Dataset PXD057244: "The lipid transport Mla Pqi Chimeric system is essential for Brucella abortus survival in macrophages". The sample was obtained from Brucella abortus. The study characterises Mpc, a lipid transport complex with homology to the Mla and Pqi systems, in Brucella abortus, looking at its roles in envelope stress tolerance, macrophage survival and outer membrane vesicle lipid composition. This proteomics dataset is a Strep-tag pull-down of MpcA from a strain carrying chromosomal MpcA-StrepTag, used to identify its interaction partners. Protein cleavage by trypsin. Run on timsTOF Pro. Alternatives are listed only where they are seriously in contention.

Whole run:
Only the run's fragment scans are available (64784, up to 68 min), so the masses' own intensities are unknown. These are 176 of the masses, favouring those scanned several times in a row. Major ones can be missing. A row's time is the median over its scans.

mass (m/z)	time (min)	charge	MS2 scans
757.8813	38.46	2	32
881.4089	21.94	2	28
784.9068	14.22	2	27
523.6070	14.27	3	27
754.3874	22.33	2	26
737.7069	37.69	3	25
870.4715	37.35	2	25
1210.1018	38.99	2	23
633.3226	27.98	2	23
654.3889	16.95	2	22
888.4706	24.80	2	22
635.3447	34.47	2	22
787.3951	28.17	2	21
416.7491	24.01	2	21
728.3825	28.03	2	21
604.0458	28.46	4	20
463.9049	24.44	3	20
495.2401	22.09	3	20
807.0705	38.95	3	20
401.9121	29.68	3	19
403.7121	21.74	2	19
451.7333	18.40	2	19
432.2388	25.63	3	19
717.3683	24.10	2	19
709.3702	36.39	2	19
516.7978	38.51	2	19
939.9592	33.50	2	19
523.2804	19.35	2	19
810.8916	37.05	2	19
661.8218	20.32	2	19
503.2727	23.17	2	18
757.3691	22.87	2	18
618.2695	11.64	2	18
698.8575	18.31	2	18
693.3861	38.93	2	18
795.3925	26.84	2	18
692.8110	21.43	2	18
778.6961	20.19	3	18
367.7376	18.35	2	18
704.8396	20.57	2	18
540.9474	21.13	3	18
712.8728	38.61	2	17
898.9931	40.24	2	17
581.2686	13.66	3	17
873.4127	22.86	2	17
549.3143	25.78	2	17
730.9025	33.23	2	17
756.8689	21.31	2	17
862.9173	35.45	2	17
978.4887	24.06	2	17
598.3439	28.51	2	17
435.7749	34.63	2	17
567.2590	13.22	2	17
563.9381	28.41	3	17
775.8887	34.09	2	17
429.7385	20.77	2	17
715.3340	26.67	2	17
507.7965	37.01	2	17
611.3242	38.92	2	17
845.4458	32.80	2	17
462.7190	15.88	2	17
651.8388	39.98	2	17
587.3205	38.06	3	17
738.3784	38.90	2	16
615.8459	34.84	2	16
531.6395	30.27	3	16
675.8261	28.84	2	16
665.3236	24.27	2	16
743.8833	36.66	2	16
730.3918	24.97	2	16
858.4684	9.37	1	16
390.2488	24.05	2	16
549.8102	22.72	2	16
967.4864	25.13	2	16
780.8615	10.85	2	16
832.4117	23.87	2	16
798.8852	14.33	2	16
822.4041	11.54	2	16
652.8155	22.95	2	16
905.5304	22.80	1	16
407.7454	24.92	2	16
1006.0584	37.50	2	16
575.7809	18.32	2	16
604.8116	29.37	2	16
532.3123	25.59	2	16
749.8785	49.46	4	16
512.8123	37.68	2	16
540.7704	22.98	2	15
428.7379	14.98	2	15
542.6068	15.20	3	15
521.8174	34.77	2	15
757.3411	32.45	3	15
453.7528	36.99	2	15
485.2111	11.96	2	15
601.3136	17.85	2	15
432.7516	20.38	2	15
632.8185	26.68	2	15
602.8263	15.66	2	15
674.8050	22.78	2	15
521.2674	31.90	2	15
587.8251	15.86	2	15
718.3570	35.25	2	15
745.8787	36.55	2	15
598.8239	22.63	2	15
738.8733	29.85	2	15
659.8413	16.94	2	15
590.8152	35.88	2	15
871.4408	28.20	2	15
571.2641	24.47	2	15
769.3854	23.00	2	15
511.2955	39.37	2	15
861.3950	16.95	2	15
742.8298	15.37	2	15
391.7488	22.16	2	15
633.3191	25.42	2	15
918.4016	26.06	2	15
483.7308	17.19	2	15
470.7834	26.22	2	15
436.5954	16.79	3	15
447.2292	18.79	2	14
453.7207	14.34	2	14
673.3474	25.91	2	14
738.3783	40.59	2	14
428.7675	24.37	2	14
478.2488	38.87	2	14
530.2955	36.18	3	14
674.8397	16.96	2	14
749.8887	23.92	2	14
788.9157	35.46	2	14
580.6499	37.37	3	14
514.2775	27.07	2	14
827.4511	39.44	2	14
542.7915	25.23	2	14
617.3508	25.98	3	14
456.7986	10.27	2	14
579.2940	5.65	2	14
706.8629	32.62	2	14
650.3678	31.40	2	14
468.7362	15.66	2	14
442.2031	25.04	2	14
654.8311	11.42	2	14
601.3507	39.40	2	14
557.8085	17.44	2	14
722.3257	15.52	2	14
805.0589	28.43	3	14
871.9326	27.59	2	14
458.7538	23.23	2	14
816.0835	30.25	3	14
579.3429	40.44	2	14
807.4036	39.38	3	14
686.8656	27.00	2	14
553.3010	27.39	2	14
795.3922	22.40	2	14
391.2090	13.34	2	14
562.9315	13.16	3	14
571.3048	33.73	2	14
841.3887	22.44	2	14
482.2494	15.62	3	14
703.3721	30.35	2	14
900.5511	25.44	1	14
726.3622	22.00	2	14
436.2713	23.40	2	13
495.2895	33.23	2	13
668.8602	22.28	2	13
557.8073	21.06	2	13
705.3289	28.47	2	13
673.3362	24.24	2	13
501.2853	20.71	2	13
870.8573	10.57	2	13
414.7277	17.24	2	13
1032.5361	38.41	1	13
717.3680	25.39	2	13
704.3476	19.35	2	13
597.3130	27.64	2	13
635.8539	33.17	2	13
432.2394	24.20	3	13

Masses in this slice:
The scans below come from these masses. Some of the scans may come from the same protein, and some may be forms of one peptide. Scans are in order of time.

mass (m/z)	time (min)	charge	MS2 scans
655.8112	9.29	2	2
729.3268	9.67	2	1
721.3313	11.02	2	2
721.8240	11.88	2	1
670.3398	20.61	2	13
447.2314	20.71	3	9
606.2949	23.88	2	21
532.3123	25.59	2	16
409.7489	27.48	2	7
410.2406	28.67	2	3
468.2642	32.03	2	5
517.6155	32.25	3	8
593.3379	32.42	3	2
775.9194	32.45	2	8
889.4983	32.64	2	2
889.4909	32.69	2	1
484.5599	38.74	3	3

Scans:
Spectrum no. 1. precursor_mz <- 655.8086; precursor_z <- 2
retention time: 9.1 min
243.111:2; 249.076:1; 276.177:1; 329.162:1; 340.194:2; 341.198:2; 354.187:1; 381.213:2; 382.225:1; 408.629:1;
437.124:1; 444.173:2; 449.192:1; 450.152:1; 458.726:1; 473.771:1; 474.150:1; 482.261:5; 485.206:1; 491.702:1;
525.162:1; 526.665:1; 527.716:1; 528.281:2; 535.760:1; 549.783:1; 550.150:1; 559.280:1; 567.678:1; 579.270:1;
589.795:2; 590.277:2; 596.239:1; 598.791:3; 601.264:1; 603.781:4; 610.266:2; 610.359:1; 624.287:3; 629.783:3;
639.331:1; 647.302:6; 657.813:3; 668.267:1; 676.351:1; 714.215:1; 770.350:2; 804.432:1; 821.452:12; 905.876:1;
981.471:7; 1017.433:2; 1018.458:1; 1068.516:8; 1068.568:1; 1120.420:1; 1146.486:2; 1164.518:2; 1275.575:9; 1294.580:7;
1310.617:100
Sequence: NQSC[+57.0215]PNKTSFK
P(correct): 99%
Peaks accounted for:
381.213 → y3
482.261 → y4
610.359 → y5
821.452 → y7
981.471 → y8
1068.516 → y9
598.791 → y10²⁺
243.111 → b2
1017.433 → b9
1164.518 → b10
354.187 → y6-NH3²⁺
804.432 → y7-NH3
589.795 → y10-H2O²⁺
590.277 → y10-NH3²⁺
1146.486 → b10-H2O
647.302 → precursor-NH3²⁺
1310.617 → precursor
528.281 → internal PNKTS

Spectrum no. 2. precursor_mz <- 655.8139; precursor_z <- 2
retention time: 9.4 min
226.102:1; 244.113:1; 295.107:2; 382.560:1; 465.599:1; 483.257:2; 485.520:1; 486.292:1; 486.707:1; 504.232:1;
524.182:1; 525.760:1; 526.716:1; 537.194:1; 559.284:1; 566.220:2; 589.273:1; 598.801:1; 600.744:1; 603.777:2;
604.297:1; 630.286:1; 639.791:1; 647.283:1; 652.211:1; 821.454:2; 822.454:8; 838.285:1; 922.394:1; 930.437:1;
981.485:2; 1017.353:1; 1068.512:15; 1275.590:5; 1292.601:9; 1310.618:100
The same precursor as scan 1 and at about the same time. The peaks in common include that scan's y7, y8, y9 and y10²⁺.
Sequence: NQSC[+57.0215]PNKTSFK
P(correct): 90%
Peaks accounted for:
821.454 → y7
981.485 → y8
1068.512 → y9
598.801 → y10²⁺
525.760 → y9-H2O²⁺
1310.618 → precursor

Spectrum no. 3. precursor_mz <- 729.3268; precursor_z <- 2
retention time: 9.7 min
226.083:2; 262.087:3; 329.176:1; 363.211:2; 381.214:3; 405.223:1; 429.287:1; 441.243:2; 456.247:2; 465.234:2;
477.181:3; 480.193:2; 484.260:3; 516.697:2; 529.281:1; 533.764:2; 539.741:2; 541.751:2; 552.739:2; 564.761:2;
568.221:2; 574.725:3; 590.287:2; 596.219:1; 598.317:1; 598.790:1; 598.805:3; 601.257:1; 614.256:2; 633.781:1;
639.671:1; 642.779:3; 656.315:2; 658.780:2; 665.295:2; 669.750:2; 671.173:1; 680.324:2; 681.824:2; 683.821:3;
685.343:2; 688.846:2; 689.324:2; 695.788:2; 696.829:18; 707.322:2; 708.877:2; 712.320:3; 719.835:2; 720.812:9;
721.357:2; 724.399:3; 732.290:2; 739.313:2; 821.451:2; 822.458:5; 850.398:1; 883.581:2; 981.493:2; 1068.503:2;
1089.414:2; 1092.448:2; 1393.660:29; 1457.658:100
Relative to scan 2, the neutral mass is about 147.03 Da heavier. Recurring here: that scan's y7, y8, y9 and y10²⁺.
Sequence: M[+15.9949]NQSC[+57.0215]PNKTSFK
P(correct): 90%
Peaks accounted for:
381.214 → y3
724.399 → y6
821.451 → y7
981.493 → y8
1068.503 → y9
598.790 → y10²⁺
262.087 → b2
477.181 → b4
465.234 → y4-NH3
590.287 → y10-NH3²⁺
480.193 → b8-NH3²⁺
720.812 → precursor-NH3²⁺
1457.658 → precursor

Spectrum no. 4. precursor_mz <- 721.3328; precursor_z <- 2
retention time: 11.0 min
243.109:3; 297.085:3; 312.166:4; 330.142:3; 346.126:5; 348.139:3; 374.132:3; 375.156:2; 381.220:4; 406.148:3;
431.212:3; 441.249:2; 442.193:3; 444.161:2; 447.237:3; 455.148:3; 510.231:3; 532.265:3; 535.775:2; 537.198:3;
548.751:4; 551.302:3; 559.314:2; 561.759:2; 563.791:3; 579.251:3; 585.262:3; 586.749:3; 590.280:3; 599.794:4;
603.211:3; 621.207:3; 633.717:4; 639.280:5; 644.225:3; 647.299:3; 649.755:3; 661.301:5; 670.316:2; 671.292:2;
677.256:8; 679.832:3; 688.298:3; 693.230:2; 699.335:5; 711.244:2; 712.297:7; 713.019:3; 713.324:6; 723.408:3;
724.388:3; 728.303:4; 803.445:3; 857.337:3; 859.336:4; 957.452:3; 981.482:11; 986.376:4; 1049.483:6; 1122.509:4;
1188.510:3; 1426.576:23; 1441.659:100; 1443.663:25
Compared with scan 3, this peptide measures about 15.99 Da lighter. Shared peaks include scan 3's y3, y6 and y8.
Sequence: MNQSC[+57.0215]PNKTSFK
P(correct): 90%
Peaks accounted for:
381.220 → y3
724.388 → y6
981.482 → y8
621.207 → b5
803.445 → y7-H2O
590.280 → y10-NH3²⁺
647.299 → y11-NH3²⁺
444.161 → b4-NH3
603.211 → b5-H2O
639.280 → b11-H2O²⁺
1441.659 → precursor

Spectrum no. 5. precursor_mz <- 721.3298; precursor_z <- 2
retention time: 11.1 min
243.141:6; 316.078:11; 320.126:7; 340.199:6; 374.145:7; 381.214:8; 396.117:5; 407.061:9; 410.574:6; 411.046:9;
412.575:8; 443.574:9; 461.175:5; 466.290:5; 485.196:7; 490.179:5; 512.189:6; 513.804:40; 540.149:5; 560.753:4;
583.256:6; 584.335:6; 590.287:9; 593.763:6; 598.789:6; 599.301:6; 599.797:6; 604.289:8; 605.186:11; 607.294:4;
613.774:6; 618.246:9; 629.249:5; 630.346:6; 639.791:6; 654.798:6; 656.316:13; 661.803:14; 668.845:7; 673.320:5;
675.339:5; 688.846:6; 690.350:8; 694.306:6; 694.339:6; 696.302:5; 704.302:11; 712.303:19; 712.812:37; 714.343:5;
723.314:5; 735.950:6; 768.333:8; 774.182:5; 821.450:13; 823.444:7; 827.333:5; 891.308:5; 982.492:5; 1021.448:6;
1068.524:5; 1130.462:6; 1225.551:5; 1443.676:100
Relative to scan 3, the neutral mass is about 15.99 Da lighter. Shared peaks include scan 3's y3, y7, y9 and y10²⁺. Moved by the same mass: that scan's b4 to 461.175.
Sequence: MNQSC[+57.0215]PNKTSFK
P(correct): 90%
Peaks accounted for:
381.214 → y3
821.450 → y7
1068.524 → y9
598.789 → y10²⁺
374.145 → b3
461.175 → b4
590.287 → y10-NH3²⁺
1130.462 → b10-H2O
712.812 → precursor-NH3²⁺

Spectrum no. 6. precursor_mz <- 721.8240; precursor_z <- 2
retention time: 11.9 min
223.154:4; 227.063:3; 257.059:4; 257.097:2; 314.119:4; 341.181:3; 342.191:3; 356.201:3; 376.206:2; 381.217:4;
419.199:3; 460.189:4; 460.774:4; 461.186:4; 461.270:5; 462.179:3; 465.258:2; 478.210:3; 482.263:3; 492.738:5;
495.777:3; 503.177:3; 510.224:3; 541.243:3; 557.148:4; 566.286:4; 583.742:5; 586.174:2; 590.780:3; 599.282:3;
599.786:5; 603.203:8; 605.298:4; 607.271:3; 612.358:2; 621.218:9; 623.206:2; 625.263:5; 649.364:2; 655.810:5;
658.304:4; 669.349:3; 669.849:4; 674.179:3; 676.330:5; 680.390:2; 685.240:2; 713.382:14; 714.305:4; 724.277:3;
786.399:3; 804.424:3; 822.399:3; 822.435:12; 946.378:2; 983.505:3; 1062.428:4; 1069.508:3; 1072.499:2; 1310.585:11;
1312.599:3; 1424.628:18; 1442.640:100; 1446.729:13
Compared with scan 5, the neutral mass is about 0.99 Da heavier. Recurring here: scan 5's b4 and y3. Shifted by that mass, divided by the ion's charge: that scan's y7 to 822.435, y9 to 1069.508, y10²⁺ to 599.282.
Sequence: MNQSC[+57.0215]PN[+0.9840]KTSFK
P(correct): 95%
Peaks accounted for:
381.217 → y3
482.263 → y4
822.435 → y7
1069.508 → y9
599.282 → y10²⁺
461.186 → b4
621.218 → b5
1062.428 → b9
804.424 → y7-H2O
590.780 → y10-NH3²⁺
603.203 → b5-H2O

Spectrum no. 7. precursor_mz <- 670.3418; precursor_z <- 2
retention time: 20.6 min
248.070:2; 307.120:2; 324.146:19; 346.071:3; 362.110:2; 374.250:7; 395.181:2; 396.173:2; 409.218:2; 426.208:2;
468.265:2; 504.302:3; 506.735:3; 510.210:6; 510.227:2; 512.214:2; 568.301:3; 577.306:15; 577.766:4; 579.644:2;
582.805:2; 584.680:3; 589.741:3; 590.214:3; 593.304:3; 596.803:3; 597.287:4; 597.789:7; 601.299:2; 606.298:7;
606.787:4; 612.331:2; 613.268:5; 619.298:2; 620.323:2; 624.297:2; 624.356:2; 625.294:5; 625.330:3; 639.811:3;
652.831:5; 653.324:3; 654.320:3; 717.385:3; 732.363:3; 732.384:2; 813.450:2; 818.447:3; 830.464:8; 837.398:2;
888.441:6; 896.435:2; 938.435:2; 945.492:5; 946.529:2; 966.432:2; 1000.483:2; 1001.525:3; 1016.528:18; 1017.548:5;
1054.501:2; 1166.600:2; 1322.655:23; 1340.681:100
Sequence: WHADIVDEARK
P(correct): 99%
Peaks accounted for:
374.250 → y3
717.385 → y6
830.464 → y7
945.492 → y8
1016.528 → y9
577.306 → y10²⁺
324.146 → b2
395.181 → b3
510.210 → b4
837.398 → b7
966.432 → b8
597.287 → b10²⁺
601.299 → y5-NH3
813.450 → y7-NH3
568.301 → y10-H2O²⁺
510.227 → b9-H2O²⁺
938.435 → a8

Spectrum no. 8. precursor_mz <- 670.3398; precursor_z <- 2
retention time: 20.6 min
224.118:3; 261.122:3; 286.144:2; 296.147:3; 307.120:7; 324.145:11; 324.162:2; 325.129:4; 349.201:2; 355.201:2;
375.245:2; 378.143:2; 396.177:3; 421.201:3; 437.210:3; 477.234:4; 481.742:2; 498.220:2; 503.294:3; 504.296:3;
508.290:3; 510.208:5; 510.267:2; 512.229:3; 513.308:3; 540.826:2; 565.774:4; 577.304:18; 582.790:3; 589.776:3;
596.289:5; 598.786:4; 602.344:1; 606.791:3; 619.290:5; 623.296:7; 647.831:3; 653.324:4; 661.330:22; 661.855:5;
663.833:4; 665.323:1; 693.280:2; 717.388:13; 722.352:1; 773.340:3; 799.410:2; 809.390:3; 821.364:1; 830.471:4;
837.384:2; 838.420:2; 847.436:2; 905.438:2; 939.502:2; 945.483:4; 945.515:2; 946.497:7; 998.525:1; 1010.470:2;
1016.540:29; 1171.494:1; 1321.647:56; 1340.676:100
The same precursor as scan 7 and at about the same time. The peaks in common include scan 7's b2, b4, b7, y6, y7, y9 and y10²⁺.
Sequence: WHADIVDEARK
P(correct): 99%
Peaks accounted for:
503.294 → y4
717.388 → y6
830.471 → y7
945.515 → y8
1016.540 → y9
577.304 → y10²⁺
324.145 → b2
510.208 → b4
623.296 → b5
722.352 → b6
837.384 → b7
998.525 → y9-H2O
296.147 → a2
809.390 → a7
661.330 → precursor-H2O²⁺
437.210 → internal HADI

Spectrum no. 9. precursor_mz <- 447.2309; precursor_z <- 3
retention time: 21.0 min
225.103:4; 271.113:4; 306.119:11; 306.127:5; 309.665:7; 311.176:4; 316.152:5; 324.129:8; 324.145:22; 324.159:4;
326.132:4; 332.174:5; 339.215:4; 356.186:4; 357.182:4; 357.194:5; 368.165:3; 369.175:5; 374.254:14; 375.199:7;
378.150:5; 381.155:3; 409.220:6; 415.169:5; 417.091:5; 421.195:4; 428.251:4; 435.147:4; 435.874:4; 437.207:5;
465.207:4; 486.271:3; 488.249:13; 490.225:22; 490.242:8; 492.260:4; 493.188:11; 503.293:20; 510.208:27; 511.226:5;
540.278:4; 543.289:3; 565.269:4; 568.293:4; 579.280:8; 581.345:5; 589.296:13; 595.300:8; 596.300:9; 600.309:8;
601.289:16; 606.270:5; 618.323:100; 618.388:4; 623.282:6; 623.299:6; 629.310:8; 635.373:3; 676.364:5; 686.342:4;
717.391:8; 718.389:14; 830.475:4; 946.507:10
The same neutral mass as scan 7, at another charge and at about the same time. Recurring here: scan 7's b2, b4, y3, y6 and y7.
Sequence: WHADIVDEARK
P(correct): 99%
Peaks accounted for:
374.254 → y3
503.293 → y4
618.323 → y5
309.665 → y5²⁺
717.391 → y6
830.475 → y7
324.145 → b2
510.208 → b4
623.299 → b5
486.271 → y4-NH3
600.309 → y5-H2O
601.289 → y5-NH3
568.293 → y10-H2O²⁺
595.300 → a5
324.129 → internal HAD

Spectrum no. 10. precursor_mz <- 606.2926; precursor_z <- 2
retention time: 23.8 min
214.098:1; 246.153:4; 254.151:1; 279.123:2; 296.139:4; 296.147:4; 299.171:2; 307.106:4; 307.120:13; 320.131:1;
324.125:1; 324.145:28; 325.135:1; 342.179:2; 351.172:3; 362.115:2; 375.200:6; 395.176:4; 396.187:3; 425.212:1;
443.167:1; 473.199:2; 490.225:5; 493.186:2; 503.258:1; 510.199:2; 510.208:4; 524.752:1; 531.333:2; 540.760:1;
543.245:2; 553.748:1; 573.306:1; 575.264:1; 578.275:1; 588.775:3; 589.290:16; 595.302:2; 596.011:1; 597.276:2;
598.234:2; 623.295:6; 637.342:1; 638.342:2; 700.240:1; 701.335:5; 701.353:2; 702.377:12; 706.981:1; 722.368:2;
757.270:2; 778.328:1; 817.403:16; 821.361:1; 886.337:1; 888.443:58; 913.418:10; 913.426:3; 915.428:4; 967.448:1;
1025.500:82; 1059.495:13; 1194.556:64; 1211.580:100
Relative to scan 8, this peptide measures about 128.09 Da lighter. Recurring here: scan 8's b2, b4, b5 and b6. Moved by the same mass: scan 8's y4 to 375.200 (y3 here), y6 to 589.290 (y5 here), y7 to 702.377 (y6 here), y8 to 817.403 (y7 here), y9 to 888.443 (y8 here).
Sequence: WHADIVDEAR
P(correct): 99%
Peaks accounted for:
246.153 → y2
375.200 → y3
490.225 → y4
589.290 → y5
702.377 → y6
817.403 → y7
888.443 → y8
1025.500 → y9
324.145 → b2
395.176 → b3
510.208 → b4
623.295 → b5
722.368 → b6
473.199 → y4-NH3
296.147 → a2
595.302 → a5
1211.580 → precursor

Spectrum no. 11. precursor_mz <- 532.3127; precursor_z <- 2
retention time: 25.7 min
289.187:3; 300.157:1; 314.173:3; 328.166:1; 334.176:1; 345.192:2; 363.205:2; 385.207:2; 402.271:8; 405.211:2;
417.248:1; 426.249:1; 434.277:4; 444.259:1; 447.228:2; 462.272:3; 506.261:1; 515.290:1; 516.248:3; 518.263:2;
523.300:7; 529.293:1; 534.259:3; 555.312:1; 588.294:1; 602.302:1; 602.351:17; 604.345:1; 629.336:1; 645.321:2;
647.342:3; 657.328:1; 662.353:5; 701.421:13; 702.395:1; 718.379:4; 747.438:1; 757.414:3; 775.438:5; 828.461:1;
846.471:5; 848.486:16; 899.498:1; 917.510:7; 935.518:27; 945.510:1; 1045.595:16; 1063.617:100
Sequence: KSFVAELAAK
P(correct): 99%
Peaks accounted for:
289.187 → y3
402.271 → y4
602.351 → y6
701.421 → y7
848.486 → y8
935.518 → y9
363.205 → b3
462.272 → b4
662.353 → b6
775.438 → b7
846.471 → b8
917.510 → b9
345.192 → b3-H2O
444.259 → b4-H2O
645.321 → b6-NH3
828.461 → b8-H2O
899.498 → b9-H2O
434.277 → a4
747.438 → a7
523.300 → precursor-H2O²⁺
1063.617 → precursor
300.157 → internal VAE
314.173 → internal AEL
334.176 → internal SFV
385.207 → internal AELA
405.211 → internal SFVA

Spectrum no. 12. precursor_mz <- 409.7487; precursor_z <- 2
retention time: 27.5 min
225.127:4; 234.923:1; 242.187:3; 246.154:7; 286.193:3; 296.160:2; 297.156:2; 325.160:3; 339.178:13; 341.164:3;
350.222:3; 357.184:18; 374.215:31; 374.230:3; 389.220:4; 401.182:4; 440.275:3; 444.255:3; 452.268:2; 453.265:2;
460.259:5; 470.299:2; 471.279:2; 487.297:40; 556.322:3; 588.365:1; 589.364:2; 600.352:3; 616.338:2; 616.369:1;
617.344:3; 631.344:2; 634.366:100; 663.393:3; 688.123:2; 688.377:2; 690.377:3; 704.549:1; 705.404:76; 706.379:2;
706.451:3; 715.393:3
Sequence: IAFIQAR
P(correct): 99%
Peaks accounted for:
246.154 → y2
374.215 → y3
487.297 → y4
634.366 → y5
705.404 → y6
357.184 → y3-NH3
617.344 → y5-NH3
688.377 → y6-NH3
389.220 → internal FIQ

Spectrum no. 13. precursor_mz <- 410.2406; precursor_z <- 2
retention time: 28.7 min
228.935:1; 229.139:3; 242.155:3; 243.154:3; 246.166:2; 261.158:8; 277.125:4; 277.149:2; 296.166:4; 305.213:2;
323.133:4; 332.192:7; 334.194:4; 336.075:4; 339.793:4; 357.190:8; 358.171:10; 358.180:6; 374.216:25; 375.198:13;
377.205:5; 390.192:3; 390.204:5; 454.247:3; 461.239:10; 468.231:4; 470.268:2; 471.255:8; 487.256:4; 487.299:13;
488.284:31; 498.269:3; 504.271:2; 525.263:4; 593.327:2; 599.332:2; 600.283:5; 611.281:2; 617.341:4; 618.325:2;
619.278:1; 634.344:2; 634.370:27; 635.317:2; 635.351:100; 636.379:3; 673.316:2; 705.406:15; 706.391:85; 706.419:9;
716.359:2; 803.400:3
Relative to scan 12, this peptide measures about 0.98 Da heavier. Moved by the same mass: scan 12's y3 to 375.198, y4 to 488.284, y5 to 635.351, y6 to 706.391.
Sequence: IAFIQ[+0.9840]AR
P(correct): 90%
Peaks accounted for:
375.198 → y3
488.284 → y4
635.351 → y5
706.391 → y6
332.192 → b3
357.190 → y3-H2O
358.171 → y3-NH3
470.268 → y4-H2O
471.255 → y4-NH3
618.325 → y5-NH3
261.158 → internal FI
390.204 → internal FIQ[+0.9840]
461.239 → internal AFIQ[+0.9840]

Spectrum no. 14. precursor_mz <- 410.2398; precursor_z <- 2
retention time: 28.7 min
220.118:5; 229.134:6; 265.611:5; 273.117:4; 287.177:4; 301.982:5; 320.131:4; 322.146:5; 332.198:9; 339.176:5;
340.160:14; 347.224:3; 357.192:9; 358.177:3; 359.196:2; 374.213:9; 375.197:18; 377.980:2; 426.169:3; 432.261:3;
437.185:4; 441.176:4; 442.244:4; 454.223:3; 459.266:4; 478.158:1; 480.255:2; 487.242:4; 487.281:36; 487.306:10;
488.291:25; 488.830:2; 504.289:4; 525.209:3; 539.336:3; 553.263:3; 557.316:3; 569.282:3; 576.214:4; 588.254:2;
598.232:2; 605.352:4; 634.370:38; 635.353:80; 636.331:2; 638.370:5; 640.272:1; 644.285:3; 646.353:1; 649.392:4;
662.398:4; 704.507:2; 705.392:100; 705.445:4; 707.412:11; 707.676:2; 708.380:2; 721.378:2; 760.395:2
Same precursor as scan 13 and at about the same time. The peaks in common include scan 13's b3, y3, y4 and y5.
Sequence: IAFIQ[+0.9840]AR
P(correct): 85%
Peaks accounted for:
375.197 → y3
488.291 → y4
635.353 → y5
332.198 → b3
229.134 → y2-NH3
358.177 → y3-NH3

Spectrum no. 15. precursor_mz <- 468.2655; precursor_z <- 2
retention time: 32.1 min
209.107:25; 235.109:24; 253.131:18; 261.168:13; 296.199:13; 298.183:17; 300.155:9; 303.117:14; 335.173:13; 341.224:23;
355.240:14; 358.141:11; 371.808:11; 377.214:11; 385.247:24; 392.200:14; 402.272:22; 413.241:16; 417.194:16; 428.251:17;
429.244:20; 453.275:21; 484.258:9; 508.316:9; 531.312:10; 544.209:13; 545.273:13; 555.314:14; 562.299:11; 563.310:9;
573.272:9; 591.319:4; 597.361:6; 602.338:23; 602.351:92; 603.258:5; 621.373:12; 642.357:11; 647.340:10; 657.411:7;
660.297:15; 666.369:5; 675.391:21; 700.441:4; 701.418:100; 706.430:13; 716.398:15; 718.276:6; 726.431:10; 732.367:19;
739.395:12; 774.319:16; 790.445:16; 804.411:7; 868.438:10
Relative to scan 11, the neutral mass is about 128.09 Da lighter. The peaks in common include scan 11's y4, y6 and y7. Moved by the same mass: scan 11's b3 to 235.109 (b2 here), b7 to 647.340 (b6 here).
Sequence: SFVAELAAK
P(correct): 99%
Peaks accounted for:
402.272 → y4
531.312 → y5
602.351 → y6
701.418 → y7
235.109 → b2
647.340 → b6
385.247 → y4-NH3
300.155 → internal VAE
413.241 → internal VAEL

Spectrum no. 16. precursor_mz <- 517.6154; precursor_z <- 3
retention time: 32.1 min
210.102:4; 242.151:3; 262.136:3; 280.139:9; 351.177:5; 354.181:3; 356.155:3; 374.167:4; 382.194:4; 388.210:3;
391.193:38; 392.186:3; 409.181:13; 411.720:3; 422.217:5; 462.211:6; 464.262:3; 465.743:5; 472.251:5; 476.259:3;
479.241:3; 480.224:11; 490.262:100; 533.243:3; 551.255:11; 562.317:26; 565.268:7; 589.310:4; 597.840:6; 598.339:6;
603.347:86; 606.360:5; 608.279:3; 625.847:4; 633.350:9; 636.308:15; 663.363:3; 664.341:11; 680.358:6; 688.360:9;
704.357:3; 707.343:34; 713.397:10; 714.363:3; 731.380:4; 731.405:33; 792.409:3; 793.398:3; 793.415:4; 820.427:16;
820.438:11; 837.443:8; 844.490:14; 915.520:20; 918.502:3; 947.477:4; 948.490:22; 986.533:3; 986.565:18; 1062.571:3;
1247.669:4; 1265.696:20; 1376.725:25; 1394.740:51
Sequence: GVEAAHAALQIVSER
P(correct): 99%
Peaks accounted for:
391.193 → y3
490.262 → y4
603.347 → y5
731.405 → y6
844.490 → y7
915.520 → y8
986.565 → y9
562.317 → y10²⁺
597.840 → y11²⁺
1265.696 → y12
633.350 → y12²⁺
1394.740 → y13
565.268 → b6
636.308 → b7
707.343 → b8
354.181 → b8²⁺
820.427 → b9
948.490 → b10
1247.669 → b13
1376.725 → b14
374.167 → y3-NH3
472.251 → y4-H2O
713.397 → y6-H2O
589.310 → y11-NH3²⁺
465.743 → b10-H2O²⁺
680.358 → b14-NH3²⁺
242.151 → internal LQ
280.139 → internal AAH
351.177 → internal AAHA
409.181 → internal EAAH
598.339 → y11²⁺ M+1

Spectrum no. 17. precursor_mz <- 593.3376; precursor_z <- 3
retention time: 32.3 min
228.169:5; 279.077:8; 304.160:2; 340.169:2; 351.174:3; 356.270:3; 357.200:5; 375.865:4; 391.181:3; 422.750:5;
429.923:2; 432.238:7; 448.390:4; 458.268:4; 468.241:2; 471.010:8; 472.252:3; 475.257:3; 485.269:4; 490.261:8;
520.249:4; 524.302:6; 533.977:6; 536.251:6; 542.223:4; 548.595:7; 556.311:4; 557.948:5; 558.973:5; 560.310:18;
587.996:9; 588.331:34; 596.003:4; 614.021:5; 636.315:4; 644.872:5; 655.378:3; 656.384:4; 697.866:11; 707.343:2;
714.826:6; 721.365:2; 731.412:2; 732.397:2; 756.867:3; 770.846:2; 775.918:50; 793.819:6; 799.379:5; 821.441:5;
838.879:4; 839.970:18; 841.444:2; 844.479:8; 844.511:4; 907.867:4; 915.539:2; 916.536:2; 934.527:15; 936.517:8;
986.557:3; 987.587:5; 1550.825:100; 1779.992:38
Compared with scan 16, the neutral mass is about 227.17 Da heavier. Shared peaks include scan 16's y4, y6, y7, y8 and y9. Moved by the same mass: that scan's b8 to 934.527 (b10 here).
Sequence: VKGVEAAHAALQIVSER
P(correct): 99%
Peaks accounted for:
304.160 → y2
490.261 → y4
731.412 → y6
844.479 → y7
422.750 → y7²⁺
915.539 → y8
458.268 → y8²⁺
986.557 → y9
697.866 → y13²⁺
1550.825 → y15
775.918 → y15²⁺
839.970 → y16²⁺
560.310 → y16³⁺
228.169 → b2
655.378 → b7
432.238 → b9²⁺
934.527 → b10
524.302 → b11²⁺
588.331 → b12²⁺
644.872 → b13²⁺
472.252 → y4-H2O
357.200 → y6-H2O²⁺
485.269 → y9-NH3²⁺
351.174 → internal AAHA
916.536 → y8 M+1

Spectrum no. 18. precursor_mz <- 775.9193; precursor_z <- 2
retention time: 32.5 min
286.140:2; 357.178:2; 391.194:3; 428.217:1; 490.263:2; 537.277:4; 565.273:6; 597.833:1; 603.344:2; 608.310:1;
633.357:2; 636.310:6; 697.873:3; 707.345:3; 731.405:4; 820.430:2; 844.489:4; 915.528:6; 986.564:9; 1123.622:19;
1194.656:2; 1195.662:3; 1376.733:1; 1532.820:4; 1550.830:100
Same neutral mass as scan 16, in a different charge state and at about the same time. Shared peaks include scan 16's y4, y5, y6, y7, y8, y9, y11²⁺ and y12²⁺.
Sequence: GVEAAHAALQIVSER
P(correct): 99%
Peaks accounted for:
391.194 → y3
490.263 → y4
603.344 → y5
731.405 → y6
844.489 → y7
915.528 → y8
986.564 → y9
1123.622 → y10
1194.656 → y11
597.833 → y11²⁺
633.357 → y12²⁺
697.873 → y13²⁺
286.140 → b3
357.178 → b4
428.217 → b5
565.273 → b6
636.310 → b7
707.345 → b8
820.430 → b9
537.277 → a6
1550.830 → precursor

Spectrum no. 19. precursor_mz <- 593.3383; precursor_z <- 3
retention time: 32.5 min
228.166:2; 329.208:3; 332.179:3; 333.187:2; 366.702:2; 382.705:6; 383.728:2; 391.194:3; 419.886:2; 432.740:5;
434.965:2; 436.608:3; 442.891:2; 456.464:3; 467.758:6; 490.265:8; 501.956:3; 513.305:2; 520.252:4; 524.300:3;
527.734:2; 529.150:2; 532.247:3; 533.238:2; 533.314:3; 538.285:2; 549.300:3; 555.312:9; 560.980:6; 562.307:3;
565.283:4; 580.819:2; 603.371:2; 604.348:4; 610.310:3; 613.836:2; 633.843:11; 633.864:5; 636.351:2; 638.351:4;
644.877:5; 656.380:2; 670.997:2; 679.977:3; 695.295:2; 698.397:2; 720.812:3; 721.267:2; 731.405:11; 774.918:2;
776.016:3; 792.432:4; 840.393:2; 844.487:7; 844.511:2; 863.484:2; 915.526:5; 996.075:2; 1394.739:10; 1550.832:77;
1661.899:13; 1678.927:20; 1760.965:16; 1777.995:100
The same precursor as scan 17 and at about the same time. Recurring here: scan 17's b2, b11²⁺, b13²⁺, y4, y6, y7, y8 and y15.
Sequence: VKGVEAAHAALQIVSER
P(correct): 99%
Peaks accounted for:
391.194 → y3
490.265 → y4
731.405 → y6
844.487 → y7
915.526 → y8
562.307 → y10²⁺
1394.739 → y13
1550.832 → y15
1678.927 → y16
228.166 → b2
513.305 → b5
792.432 → b8
863.484 → b9
467.758 → b10²⁺
524.300 → b11²⁺
644.877 → b13²⁺
1661.899 → y16-NH3
638.351 → b7-NH3
636.351 → b13-NH3²⁺
1777.995 → precursor

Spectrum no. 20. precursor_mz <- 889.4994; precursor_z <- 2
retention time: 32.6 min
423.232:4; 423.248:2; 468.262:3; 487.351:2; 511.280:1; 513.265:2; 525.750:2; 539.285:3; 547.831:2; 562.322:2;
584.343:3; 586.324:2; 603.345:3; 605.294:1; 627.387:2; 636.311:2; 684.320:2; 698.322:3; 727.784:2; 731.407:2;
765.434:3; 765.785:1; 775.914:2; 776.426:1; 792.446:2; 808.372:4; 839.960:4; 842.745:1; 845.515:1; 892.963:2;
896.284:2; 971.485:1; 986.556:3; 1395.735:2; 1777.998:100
Same neutral mass as scan 17, in a different charge state and at about the same time. Recurring here: scan 17's y6, y9, y15²⁺ and y16²⁺.
Sequence: VKGVEAAHAALQIVSER
P(correct): 90%
Peaks accounted for:
603.345 → y5
731.407 → y6
986.556 → y9
562.322 → y10²⁺
775.914 → y15²⁺
839.960 → y16²⁺
584.343 → b6
792.446 → b8
586.324 → y5-NH3
423.232 → b9-H2O²⁺
1777.998 → precursor

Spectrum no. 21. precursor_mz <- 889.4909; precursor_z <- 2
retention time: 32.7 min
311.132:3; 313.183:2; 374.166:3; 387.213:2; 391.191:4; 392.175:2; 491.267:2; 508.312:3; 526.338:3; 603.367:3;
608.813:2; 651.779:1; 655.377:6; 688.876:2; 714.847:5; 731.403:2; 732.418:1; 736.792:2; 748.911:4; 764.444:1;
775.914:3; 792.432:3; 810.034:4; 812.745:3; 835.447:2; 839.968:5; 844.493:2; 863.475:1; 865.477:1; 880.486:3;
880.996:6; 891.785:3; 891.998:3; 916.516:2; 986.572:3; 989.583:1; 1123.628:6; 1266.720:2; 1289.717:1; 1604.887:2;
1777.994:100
Same precursor as scan 20 and at about the same time. The peaks in common include that scan's b8, y6, y9, y15²⁺ and y16²⁺.
Sequence: VKGVEAAHAALQIVSER
P(correct): 90%
Peaks accounted for:
391.191 → y3
731.403 → y6
844.493 → y7
986.572 → y9
1123.628 → y10
775.914 → y15²⁺
839.968 → y16²⁺
655.377 → b7
792.432 → b8
863.475 → b9
374.166 → y3-NH3
688.876 → y13-H2O²⁺
916.516 → b10-H2O
764.444 → a8
880.486 → precursor-H2O²⁺
880.996 → precursor-NH3²⁺
1777.994 → precursor

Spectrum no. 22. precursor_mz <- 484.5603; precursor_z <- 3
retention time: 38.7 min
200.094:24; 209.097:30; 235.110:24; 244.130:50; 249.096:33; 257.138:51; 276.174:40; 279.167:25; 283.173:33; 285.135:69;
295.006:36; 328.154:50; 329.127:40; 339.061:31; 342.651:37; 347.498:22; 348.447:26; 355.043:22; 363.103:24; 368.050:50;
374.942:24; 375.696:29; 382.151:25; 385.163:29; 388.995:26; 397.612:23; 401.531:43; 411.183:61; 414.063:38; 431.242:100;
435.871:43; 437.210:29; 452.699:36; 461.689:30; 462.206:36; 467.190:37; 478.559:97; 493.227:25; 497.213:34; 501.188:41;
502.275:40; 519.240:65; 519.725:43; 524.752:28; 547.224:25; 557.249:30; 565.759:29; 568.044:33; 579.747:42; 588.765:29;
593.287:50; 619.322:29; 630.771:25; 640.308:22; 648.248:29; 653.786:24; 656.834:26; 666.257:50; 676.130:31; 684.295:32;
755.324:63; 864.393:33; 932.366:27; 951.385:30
Sequence: EHHDFFHAHFK
P(correct): 99%
Peaks accounted for:
431.242 → y3
502.275 → y4
524.752 → y8²⁺
593.287 → y9²⁺
666.257 → b5
579.747 → b9²⁺
249.096 → b2-H2O
501.188 → b4-H2O
648.248 → b5-H2O
932.366 → b7-H2O
478.559 → precursor-H2O³⁺
493.227 → internal FHAH

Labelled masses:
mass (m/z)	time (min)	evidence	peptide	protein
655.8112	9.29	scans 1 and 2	NQSC[+57.0215]PNKTSFK	ribH2
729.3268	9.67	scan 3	M[+15.9949]NQSC[+57.0215]PNKTSFK	ribH2
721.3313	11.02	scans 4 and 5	MNQSC[+57.0215]PNKTSFK	ribH2
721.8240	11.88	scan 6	MNQSC[+57.0215]PN[+0.9840]KTSFK	ribH2
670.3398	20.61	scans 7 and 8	WHADIVDEARK	ribH2
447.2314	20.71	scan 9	WHADIVDEARK	ribH2
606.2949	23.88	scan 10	WHADIVDEAR	ribH2
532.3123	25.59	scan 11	KSFVAELAAK	ribH2
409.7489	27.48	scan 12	IAFIQAR	ribH2
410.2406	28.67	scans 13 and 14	IAFIQ[+0.9840]AR	ribH2
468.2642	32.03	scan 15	SFVAELAAK	ribH2
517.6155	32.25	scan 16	GVEAAHAALQIVSER	ribH2
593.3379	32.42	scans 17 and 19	VKGVEAAHAALQIVSER	ribH2
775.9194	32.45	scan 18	GVEAAHAALQIVSER	ribH2
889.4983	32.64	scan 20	VKGVEAAHAALQIVSER	ribH2
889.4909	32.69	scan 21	VKGVEAAHAALQIVSER	ribH2
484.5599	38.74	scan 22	EHHDFFHAHFK	ribH2

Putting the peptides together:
- Scans 1, 2, 3, 4, 5, 6, 7, 8, 9, 10, 11, 12, 13, 14, 15, 16, 17, 18, 19, 20, 21 and 22: 10 peptides of 6,7-dimethyl-8-ribityllumazine synthase 2 (ribH2, P61711). These scans cover residues 1-39 and 124-151 of its 158 residues.